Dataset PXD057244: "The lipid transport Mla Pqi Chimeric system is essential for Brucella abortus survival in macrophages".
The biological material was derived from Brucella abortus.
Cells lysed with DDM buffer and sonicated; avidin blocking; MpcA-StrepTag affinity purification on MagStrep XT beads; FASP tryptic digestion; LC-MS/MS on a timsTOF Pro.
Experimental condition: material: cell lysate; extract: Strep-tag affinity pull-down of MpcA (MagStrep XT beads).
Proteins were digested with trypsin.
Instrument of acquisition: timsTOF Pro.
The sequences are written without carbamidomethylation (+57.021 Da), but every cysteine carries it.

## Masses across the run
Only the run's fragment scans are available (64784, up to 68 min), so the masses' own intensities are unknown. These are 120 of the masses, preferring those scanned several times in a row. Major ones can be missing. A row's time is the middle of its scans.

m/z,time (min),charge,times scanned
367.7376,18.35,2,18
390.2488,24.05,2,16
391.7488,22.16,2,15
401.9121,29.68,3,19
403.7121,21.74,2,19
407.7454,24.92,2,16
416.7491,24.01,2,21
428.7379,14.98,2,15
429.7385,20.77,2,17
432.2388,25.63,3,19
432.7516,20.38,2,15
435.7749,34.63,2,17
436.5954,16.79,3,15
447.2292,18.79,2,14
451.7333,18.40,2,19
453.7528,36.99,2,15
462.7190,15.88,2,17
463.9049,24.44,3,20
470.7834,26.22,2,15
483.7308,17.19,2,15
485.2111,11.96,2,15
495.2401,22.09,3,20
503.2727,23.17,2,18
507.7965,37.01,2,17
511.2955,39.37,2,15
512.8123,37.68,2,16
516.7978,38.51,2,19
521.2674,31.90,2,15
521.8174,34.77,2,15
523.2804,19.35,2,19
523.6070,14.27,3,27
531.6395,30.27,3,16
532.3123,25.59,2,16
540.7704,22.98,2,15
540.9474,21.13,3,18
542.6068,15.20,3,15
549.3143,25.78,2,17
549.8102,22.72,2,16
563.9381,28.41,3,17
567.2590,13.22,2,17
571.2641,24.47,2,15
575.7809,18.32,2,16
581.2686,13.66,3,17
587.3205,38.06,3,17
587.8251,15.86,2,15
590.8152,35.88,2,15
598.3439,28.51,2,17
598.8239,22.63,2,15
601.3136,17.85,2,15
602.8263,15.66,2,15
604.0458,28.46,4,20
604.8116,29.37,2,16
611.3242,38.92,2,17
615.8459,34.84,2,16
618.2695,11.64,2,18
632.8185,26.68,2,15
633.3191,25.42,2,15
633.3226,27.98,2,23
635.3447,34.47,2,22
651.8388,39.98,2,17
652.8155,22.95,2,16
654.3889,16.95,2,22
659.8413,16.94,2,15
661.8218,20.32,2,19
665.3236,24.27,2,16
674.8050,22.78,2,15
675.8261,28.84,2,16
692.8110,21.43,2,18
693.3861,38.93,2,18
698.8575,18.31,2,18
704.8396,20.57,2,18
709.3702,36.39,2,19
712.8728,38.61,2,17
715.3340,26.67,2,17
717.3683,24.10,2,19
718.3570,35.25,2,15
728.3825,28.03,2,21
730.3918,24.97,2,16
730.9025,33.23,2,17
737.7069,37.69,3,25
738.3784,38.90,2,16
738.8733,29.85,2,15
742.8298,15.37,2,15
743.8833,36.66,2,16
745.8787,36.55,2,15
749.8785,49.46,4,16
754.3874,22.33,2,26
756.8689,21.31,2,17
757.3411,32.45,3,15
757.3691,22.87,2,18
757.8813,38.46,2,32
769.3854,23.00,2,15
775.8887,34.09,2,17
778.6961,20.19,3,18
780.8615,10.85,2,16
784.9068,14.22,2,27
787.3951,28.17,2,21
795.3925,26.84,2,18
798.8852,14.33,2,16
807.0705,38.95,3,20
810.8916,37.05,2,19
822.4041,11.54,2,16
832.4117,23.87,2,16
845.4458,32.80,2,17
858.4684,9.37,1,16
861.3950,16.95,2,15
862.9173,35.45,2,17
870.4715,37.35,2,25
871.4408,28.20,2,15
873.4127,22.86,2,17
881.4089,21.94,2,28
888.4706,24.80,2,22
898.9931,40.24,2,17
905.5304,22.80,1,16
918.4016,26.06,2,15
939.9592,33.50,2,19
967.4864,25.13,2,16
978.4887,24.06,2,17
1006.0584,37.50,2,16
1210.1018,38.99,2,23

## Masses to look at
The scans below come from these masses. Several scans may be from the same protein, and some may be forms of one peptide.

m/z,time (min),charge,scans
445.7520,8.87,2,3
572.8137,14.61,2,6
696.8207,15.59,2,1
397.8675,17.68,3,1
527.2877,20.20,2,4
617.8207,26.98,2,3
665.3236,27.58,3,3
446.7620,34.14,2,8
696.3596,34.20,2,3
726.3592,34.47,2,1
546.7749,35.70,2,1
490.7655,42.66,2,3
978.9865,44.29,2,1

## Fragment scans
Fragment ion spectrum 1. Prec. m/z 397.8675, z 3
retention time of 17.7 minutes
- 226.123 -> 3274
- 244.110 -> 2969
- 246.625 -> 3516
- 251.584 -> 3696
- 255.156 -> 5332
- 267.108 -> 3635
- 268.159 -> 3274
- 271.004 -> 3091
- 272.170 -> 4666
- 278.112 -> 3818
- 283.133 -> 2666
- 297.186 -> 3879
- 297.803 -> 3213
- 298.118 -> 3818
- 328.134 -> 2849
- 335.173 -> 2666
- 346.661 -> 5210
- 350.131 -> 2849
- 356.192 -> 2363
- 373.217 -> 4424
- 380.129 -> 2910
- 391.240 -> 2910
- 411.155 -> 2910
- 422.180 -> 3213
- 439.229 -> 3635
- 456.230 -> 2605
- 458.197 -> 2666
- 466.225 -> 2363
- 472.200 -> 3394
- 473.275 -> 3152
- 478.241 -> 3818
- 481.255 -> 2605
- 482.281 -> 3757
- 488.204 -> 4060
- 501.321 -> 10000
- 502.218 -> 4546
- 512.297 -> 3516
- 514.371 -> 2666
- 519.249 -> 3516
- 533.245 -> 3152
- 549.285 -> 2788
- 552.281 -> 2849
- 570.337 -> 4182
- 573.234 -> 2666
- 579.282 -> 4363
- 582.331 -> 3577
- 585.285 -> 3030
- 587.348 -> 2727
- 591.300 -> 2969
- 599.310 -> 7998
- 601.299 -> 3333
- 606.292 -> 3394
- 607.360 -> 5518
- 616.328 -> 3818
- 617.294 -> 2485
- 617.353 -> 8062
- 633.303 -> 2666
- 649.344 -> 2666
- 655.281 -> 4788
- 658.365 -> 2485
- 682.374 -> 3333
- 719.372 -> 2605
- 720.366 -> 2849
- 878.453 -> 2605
Best match: WQNFDKTPR
Reliability: uncertain, 60%
Alternatives: none of these [uncertain, 40%]
Matched peaks: 272.170 y(2), 373.217 y(3), 501.321 y(4), 439.229 y(7)++, 356.192 y(3)-NH3, 599.310 y(5)-NH3, 298.118 b(2)-NH3

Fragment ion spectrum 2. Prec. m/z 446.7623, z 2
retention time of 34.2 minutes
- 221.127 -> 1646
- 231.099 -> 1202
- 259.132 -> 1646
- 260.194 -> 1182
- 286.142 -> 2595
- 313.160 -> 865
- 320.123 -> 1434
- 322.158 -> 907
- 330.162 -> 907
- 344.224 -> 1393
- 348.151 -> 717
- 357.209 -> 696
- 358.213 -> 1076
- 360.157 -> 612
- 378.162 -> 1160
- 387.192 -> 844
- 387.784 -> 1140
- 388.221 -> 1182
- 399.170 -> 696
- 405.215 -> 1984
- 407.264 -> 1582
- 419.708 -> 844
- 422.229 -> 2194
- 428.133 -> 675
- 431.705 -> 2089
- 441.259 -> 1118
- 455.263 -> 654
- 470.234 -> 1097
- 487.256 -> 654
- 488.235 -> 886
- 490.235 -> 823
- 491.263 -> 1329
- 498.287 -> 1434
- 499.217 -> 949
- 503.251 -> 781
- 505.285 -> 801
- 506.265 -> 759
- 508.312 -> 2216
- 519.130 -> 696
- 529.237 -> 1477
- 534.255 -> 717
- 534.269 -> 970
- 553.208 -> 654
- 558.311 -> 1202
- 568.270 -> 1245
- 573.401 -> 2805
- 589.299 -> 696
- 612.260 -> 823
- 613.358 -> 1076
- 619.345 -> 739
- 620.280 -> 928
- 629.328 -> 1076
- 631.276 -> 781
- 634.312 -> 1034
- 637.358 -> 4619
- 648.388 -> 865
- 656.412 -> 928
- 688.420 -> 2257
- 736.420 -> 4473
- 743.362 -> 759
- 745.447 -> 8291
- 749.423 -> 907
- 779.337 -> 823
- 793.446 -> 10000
Best match: VGVETFLK
Reliability: secure, 99%
Alternatives: -
Matched peaks: 260.194 y(2), 407.264 y(3), 508.312 y(4), 637.358 y(5), 736.420 y(6), 793.446 y(7), 619.345 y(5)-H2O, 388.221 y(7)-H2O++, 330.162 internal VET, 360.157 internal ETF-H2O, 378.162 internal ETF

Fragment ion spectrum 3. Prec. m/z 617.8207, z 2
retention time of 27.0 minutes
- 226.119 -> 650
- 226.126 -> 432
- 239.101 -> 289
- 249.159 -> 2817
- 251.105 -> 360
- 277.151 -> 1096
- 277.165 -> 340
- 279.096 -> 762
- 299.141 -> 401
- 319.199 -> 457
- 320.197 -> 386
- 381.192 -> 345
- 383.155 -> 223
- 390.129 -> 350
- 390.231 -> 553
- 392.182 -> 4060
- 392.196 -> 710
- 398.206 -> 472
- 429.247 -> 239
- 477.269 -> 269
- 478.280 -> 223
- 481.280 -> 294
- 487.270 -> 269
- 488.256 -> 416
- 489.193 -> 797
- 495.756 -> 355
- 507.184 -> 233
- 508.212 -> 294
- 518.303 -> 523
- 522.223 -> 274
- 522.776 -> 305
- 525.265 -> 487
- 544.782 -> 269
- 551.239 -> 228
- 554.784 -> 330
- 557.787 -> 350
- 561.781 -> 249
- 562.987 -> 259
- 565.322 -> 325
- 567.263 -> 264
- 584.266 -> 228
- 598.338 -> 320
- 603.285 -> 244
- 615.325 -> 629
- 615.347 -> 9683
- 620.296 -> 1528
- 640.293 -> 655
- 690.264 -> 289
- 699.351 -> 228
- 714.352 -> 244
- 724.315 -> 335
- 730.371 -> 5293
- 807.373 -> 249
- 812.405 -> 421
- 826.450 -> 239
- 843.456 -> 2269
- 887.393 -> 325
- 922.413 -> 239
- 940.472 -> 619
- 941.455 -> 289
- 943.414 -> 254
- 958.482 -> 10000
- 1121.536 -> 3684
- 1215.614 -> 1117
Best match: LYDLDPQATAK
Reliability: secure, 99%
Alternatives: -
Matched peaks: 319.199 y(3), 390.231 y(4), 518.303 y(5), 615.347 y(6), 730.371 y(7), 843.456 y(8), 958.482 y(9), 1121.536 y(10), 277.151 b(2), 392.182 b(3), 620.296 b(5), 940.472 y(9)-H2O, 941.455 y(9)-NH3, 249.159 a(2), 226.119 internal PQ, 251.105 internal YD-CO, 279.096 internal YD

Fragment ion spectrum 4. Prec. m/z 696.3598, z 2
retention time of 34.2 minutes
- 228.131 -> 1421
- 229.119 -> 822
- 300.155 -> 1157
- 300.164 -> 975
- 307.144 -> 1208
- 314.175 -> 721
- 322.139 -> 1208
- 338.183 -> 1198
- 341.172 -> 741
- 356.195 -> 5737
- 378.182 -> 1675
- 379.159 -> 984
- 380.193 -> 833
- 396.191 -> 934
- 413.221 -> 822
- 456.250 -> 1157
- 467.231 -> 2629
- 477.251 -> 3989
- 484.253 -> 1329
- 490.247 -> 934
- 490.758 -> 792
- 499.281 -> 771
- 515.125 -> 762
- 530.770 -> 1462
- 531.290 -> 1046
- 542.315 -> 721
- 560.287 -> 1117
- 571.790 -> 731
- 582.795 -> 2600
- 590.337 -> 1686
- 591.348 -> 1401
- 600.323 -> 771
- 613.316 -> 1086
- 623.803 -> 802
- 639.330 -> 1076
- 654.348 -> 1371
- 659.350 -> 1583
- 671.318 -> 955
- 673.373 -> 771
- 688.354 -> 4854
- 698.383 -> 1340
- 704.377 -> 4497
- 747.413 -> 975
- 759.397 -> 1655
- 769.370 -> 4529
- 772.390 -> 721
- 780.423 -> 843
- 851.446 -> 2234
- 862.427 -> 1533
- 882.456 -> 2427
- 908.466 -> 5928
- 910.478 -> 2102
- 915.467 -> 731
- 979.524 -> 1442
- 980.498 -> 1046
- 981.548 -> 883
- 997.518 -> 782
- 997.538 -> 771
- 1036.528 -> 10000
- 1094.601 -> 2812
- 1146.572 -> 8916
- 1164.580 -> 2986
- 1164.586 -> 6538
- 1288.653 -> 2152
Best match: NLQGAGFNIVACK
Reliability: secure, 99%
Alternatives: -
Matched peaks: 307.144 y(2), 378.182 y(3), 477.251 y(4), 590.337 y(5), 704.377 y(6), 851.446 y(7), 908.466 y(8), 490.247 y(9)++, 1036.528 y(10), 1164.580 y(11), 582.795 y(11)++, 639.330 y(12)++, 228.131 b(2), 356.195 b(3), 413.221 b(4), 484.253 b(5), 688.354 b(7), 915.467 b(9), 338.183 b(3)-H2O, 396.191 b(4)-NH3, 467.231 b(5)-NH3, 671.318 b(7)-NH3, 997.518 b(10)-NH3

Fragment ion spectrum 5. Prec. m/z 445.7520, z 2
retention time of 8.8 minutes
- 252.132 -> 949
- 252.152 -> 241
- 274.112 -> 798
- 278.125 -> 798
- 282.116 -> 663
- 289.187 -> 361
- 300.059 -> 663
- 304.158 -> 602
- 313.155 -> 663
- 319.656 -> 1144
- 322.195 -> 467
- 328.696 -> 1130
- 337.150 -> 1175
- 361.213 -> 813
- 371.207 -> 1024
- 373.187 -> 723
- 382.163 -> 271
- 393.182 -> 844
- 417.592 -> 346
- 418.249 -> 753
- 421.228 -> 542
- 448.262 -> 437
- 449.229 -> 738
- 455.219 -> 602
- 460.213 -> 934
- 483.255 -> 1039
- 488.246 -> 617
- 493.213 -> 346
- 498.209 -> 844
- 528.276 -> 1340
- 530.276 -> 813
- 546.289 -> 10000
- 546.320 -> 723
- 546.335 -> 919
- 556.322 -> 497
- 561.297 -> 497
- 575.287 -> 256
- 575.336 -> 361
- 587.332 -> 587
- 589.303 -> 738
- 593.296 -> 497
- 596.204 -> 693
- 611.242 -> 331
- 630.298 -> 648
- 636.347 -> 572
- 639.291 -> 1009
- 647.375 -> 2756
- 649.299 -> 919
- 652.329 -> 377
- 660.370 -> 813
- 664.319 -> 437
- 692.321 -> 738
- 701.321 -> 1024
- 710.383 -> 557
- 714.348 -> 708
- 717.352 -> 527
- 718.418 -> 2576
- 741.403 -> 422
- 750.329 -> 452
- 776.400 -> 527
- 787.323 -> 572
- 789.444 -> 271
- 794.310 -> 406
Best match: TAATSAVAAK
Reliability: probable, 90%
Alternatives: -
Matched peaks: 289.187 y(3), 546.320 y(6), 647.375 y(7), 718.418 y(8), 789.444 y(9)

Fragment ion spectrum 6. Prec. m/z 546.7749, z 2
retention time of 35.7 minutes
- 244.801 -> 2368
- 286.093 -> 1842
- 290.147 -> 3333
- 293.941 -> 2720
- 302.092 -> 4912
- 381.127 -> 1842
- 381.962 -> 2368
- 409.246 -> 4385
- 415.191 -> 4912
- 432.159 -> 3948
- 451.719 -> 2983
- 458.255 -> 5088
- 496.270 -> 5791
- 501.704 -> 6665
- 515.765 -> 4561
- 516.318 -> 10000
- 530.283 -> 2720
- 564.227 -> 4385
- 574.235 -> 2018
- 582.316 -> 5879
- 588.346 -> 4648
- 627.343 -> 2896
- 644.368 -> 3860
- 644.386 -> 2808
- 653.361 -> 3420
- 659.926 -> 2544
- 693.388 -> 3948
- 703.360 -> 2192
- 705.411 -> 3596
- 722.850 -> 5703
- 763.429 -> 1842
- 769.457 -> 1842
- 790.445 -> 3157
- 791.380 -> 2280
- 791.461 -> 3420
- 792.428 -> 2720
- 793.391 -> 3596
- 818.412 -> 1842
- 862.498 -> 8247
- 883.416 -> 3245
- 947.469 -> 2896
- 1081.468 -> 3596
Best match: unknown

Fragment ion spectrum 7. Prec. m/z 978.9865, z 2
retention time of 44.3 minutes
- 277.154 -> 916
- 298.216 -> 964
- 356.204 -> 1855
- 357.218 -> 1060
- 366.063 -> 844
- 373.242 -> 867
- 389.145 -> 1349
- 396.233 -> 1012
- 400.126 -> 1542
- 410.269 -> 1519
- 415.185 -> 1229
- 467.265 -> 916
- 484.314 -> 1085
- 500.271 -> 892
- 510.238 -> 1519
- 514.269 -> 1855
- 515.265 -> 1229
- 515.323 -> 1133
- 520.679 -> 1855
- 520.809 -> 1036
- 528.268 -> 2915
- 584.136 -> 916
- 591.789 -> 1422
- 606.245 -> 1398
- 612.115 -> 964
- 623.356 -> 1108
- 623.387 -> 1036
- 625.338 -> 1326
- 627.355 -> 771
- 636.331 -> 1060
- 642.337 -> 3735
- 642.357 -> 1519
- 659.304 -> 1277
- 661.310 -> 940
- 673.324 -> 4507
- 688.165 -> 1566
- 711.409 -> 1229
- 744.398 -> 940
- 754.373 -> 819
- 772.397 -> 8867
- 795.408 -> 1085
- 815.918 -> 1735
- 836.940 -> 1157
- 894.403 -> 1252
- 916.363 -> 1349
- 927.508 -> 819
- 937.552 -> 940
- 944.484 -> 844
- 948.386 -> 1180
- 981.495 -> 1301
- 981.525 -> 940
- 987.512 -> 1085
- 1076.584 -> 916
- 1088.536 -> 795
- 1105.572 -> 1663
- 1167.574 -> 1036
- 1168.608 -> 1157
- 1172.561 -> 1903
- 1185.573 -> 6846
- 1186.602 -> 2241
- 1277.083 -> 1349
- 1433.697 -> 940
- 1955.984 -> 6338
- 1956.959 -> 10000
Best match: EGVIELMPTSDGTLYGFK
Reliability: probable, 90%
Alternatives: -
Matched peaks: 514.269 y(4), 627.355 y(5), 1088.536 y(10), 1185.573 y(11), 528.268 b(5), 772.397 b(7), 1172.561 b(11), 277.154 y(2)-NH3, 1167.574 y(11)-H2O, 500.271 a(5), 744.398 a(7)

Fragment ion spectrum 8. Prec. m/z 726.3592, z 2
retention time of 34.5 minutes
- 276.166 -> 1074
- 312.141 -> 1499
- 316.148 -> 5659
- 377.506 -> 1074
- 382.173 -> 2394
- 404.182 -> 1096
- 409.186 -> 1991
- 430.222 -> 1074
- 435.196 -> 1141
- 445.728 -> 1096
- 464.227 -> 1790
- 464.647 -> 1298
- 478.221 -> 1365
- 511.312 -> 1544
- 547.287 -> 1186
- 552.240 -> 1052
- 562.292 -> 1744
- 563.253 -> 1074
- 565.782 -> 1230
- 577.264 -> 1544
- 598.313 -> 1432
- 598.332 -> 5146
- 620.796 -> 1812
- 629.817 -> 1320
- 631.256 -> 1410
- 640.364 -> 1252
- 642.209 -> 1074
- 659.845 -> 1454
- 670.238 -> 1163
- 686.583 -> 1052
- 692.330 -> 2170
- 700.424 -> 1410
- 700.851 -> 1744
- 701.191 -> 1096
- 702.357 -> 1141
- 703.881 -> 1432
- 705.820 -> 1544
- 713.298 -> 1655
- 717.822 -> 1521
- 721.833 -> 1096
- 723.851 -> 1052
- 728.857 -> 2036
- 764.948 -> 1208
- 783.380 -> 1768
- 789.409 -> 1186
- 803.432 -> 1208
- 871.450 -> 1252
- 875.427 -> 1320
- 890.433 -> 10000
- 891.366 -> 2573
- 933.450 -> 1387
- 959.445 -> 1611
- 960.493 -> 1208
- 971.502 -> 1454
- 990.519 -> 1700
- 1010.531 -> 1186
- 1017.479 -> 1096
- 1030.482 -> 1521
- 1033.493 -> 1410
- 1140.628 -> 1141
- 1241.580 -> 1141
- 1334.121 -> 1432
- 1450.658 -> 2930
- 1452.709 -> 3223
Best match: SDIFVEYPPQTR
Reliability: probable, 90%
Alternatives: -
Matched peaks: 276.166 y(2), 598.332 y(5), 890.433 y(7), 445.728 y(7)++, 316.148 b(3), 562.292 b(5), 971.502 y(8)-H2O, 933.450 b(8)-H2O, 1030.482 b(9)-H2O

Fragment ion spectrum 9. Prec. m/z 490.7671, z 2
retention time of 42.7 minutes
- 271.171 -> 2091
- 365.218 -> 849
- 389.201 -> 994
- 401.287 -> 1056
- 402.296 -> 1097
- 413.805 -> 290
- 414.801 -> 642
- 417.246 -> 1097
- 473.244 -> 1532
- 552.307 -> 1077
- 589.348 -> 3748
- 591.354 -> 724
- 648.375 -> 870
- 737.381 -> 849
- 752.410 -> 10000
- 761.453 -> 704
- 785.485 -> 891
Best match: DLYGMLLR
Reliability: probable, 90%
Alternatives: -
Matched peaks: 401.287 y(3), 589.348 y(5), 752.410 y(6)

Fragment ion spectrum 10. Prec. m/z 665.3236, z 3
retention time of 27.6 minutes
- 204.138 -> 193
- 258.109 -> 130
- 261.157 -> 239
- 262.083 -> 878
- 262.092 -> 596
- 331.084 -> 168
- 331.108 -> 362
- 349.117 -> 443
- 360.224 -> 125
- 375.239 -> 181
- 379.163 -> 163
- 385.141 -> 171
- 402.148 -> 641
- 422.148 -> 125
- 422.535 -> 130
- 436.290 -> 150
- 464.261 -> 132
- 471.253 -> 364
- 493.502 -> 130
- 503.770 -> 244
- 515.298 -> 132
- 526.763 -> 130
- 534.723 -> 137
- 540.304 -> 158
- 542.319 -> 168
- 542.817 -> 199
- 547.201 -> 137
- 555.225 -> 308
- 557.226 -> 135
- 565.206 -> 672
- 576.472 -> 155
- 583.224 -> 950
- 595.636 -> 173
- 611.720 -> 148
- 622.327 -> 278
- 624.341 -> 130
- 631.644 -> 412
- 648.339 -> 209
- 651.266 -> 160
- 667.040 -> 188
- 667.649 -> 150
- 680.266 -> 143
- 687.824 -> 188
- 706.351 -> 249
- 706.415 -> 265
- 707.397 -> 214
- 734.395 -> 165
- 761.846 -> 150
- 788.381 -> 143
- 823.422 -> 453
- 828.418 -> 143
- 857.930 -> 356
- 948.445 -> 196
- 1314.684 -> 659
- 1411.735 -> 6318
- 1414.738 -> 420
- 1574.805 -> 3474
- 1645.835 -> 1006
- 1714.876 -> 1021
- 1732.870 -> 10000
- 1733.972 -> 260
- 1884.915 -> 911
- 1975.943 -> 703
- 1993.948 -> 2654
Best match: TCSAYPACRPEVELVGGK
Reliability: secure, 99%
Alternatives: -
Matched peaks: 204.138 y(2), 261.157 y(3), 360.224 y(4), 464.261 y(9)++, 542.319 y(10)++, 622.327 y(11)++, 1314.684 y(12), 1411.735 y(13), 1574.805 y(14), 1645.835 y(15), 823.422 y(15)++, 1732.870 y(16), 262.083 b(2), 349.117 b(3), 583.224 b(5), 680.266 b(6), 1714.876 y(16)-H2O, 857.930 y(16)-H2O++, 331.108 b(3)-H2O, 402.148 b(4)-H2O, 565.206 b(5)-H2O, 555.225 a(5), 1993.948 parent, 542.817 y(10)++ iso1

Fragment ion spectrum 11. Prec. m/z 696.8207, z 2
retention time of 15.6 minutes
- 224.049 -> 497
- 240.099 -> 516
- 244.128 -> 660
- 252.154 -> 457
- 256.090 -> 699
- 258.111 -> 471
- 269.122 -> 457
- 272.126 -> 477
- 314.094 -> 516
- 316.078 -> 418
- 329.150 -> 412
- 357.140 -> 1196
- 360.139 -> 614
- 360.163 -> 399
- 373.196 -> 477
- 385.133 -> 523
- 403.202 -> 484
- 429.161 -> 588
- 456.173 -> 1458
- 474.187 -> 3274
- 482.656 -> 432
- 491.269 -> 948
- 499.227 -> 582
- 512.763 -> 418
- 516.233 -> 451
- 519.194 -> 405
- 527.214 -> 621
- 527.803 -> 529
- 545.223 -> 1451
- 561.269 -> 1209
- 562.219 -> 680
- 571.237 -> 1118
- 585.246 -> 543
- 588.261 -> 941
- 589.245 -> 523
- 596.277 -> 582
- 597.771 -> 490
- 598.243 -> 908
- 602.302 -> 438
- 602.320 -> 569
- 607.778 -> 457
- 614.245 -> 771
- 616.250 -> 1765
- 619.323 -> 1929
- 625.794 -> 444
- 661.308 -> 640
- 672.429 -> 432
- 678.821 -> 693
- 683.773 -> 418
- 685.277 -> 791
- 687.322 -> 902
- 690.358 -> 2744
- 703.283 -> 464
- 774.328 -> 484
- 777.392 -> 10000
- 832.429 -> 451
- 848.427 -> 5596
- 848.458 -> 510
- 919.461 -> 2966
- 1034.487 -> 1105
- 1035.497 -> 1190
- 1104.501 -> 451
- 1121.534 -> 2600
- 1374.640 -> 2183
Best match: no peptide assigned

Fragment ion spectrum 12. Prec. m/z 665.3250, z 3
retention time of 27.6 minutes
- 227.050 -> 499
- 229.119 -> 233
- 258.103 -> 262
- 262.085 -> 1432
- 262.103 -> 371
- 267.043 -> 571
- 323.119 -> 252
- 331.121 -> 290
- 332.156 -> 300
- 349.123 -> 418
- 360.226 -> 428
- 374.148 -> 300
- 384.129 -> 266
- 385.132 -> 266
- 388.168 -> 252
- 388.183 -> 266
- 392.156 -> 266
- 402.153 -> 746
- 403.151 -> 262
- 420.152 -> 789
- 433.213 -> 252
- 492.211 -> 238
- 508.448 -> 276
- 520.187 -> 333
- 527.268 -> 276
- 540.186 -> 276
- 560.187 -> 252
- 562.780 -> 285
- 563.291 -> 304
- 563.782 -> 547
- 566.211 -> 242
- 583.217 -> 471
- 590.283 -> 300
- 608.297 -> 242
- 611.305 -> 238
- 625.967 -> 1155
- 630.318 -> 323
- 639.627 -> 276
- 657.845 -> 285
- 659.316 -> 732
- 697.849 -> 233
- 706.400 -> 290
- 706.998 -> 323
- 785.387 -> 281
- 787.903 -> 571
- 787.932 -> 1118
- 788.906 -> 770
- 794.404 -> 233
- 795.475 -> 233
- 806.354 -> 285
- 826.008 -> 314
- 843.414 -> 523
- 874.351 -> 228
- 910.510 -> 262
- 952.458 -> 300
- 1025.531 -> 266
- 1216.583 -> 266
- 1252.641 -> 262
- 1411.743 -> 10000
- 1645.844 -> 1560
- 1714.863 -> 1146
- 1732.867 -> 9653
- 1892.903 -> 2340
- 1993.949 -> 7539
The same precursor as scan 10 and at about the same time. Recurring here: scan 10's b(2), b(3), b(5), y(4), y(13), y(15) and y(16).
Best match: TCSAYPACRPEVELVGGK
Reliability: probable, 90%
Alternatives: -
Matched peaks: 360.226 y(4), 657.845 y(12)++, 1411.743 y(13), 787.903 y(14)++, 1645.844 y(15), 1732.867 y(16), 1892.903 y(17), 262.085 b(2), 349.123 b(3), 420.152 b(4), 583.217 b(5), 697.849 y(13)-NH3++, 1714.863 y(16)-H2O, 659.316 parent-H2O+++, 1993.949 parent, 229.119 internal EV

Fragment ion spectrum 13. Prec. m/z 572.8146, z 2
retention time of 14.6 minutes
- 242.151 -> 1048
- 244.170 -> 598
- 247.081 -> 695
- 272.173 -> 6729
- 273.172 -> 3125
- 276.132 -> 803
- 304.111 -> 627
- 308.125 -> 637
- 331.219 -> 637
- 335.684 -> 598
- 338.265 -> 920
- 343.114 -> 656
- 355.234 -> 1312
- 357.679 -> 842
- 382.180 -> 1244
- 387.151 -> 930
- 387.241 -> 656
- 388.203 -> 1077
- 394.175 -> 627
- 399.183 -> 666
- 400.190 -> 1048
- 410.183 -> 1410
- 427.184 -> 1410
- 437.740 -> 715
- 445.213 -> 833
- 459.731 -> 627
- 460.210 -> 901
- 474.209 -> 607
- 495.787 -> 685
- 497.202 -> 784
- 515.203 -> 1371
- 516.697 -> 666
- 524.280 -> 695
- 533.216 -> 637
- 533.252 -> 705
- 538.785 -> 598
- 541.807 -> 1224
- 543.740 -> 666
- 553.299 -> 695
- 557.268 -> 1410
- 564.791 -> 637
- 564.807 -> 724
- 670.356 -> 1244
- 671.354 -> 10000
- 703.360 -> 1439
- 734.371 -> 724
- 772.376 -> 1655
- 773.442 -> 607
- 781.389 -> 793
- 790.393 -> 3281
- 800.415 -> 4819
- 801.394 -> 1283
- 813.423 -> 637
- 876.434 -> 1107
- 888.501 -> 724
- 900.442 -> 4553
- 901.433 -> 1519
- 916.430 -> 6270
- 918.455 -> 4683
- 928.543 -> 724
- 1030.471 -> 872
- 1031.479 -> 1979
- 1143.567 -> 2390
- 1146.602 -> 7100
Best match: LLQSESTKPAA
Reliability: probable, 90%
Alternatives: -
Matched peaks: 703.360 y(7), 790.393 y(8), 918.455 y(9), 459.731 y(9)++, 355.234 b(3), 772.376 y(8)-H2O, 900.442 y(9)-H2O, 901.433 y(9)-NH3, 553.299 b(5)-H2O

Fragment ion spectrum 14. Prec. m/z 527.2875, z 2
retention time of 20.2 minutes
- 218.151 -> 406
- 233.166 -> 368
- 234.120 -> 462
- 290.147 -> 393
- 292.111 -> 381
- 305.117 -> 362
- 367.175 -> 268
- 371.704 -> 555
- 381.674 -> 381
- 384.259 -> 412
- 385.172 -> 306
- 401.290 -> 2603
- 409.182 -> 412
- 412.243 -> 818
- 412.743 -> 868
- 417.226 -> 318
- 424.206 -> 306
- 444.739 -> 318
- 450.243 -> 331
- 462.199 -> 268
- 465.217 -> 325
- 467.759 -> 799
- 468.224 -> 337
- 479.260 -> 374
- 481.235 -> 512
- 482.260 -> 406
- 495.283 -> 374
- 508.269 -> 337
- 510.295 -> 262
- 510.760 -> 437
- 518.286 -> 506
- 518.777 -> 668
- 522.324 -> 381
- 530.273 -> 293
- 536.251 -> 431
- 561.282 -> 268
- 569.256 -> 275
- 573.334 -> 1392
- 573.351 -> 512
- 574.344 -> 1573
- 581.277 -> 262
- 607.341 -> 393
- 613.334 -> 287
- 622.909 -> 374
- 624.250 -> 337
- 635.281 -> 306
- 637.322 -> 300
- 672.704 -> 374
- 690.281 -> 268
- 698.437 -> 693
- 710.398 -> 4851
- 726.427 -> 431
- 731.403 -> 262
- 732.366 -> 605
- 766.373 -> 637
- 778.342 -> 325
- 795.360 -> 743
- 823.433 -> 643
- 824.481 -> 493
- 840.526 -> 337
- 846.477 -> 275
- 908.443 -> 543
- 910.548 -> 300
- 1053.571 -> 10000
Best match: TELHGDILR
Reliability: secure, 99%
Alternatives: -
Matched peaks: 401.290 y(3), 573.334 y(5), 710.398 y(6), 412.243 y(7)++, 481.235 b(4), 766.373 b(7), 384.259 y(3)-NH3, 467.759 y(8)-H2O++, 635.281 b(6)-H2O, 518.286 parent-H2O++, 518.777 parent-NH3++, 1053.571 parent, 412.743 y(7)++ iso1

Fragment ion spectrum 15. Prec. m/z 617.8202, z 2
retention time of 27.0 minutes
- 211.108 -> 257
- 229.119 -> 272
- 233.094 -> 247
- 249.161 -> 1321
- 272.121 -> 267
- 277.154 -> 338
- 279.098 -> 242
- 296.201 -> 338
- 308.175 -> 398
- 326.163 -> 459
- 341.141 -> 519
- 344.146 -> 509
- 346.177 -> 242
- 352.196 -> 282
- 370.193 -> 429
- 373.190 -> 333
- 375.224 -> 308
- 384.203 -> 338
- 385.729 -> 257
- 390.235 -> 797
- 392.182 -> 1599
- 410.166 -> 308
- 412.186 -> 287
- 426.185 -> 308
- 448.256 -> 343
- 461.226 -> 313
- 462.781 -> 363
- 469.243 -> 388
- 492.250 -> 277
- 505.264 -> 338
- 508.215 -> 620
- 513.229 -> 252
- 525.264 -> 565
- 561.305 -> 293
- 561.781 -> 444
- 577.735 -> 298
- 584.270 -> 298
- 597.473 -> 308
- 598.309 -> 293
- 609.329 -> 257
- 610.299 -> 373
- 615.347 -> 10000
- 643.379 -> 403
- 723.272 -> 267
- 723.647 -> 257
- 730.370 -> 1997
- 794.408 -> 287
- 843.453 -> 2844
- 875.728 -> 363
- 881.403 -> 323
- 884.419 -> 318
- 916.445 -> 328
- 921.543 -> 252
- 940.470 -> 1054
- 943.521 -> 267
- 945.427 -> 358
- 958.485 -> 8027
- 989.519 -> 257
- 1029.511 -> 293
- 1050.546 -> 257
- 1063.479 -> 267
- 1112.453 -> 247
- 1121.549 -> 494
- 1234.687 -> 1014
The same precursor as scan 3 and at about the same time. Recurring here: scan 3's b(2), b(3), y(4), y(6), y(7), y(8), y(9) and y(10).
Best match: LYDLDPQATAK
Reliability: secure, 99%
Alternatives: -
Matched peaks: 390.235 y(4), 615.347 y(6), 308.175 y(6)++, 730.370 y(7), 843.453 y(8), 958.485 y(9), 1121.549 y(10), 277.154 b(2), 392.182 b(3), 505.264 b(4), 916.445 b(8), 940.470 y(9)-H2O, 249.161 a(2), 229.119 internal DL, 279.098 internal YD, 344.146 internal DLD, 412.186 internal DPQA, 469.243 internal PQATA

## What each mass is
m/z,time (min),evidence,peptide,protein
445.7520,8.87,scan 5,TAATSAVAAK,ocd
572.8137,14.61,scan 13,LLQSESTKPAA,ocd
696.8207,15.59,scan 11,unknown,-
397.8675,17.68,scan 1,WQNFDKTPR (uncertain),"ocd, if the peptide is right"
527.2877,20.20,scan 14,TELHGDILR,ocd
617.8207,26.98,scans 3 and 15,LYDLDPQATAK,ocd
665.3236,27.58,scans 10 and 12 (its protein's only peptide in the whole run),TCSAYPACRPEVELVGGK,ThiJ/PfpI family protein (Q57CU4) (rests on one peptide)
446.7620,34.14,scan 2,VGVETFLK,ocd
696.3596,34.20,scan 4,NLQGAGFNIVACK,ocd
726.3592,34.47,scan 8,SDIFVEYPPQTR,ocd
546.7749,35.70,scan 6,unknown,-
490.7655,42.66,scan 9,DLYGMLLR,ocd
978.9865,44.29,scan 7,EGVIELMPTSDGTLYGFK,ocd

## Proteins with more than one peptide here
- Scans 2, 3, 4, 5, 7, 8, 9, 13, 14 and 15: 9 peptides of Ornithine cyclodeaminase (ocd, Q59175). These scans cover residues 25-32, 60-77, 121-130, 167-177, 181-193, 240-248, 250-261, 338-345 and 349-359 of its 359 residues. Scan 1 may belong here too.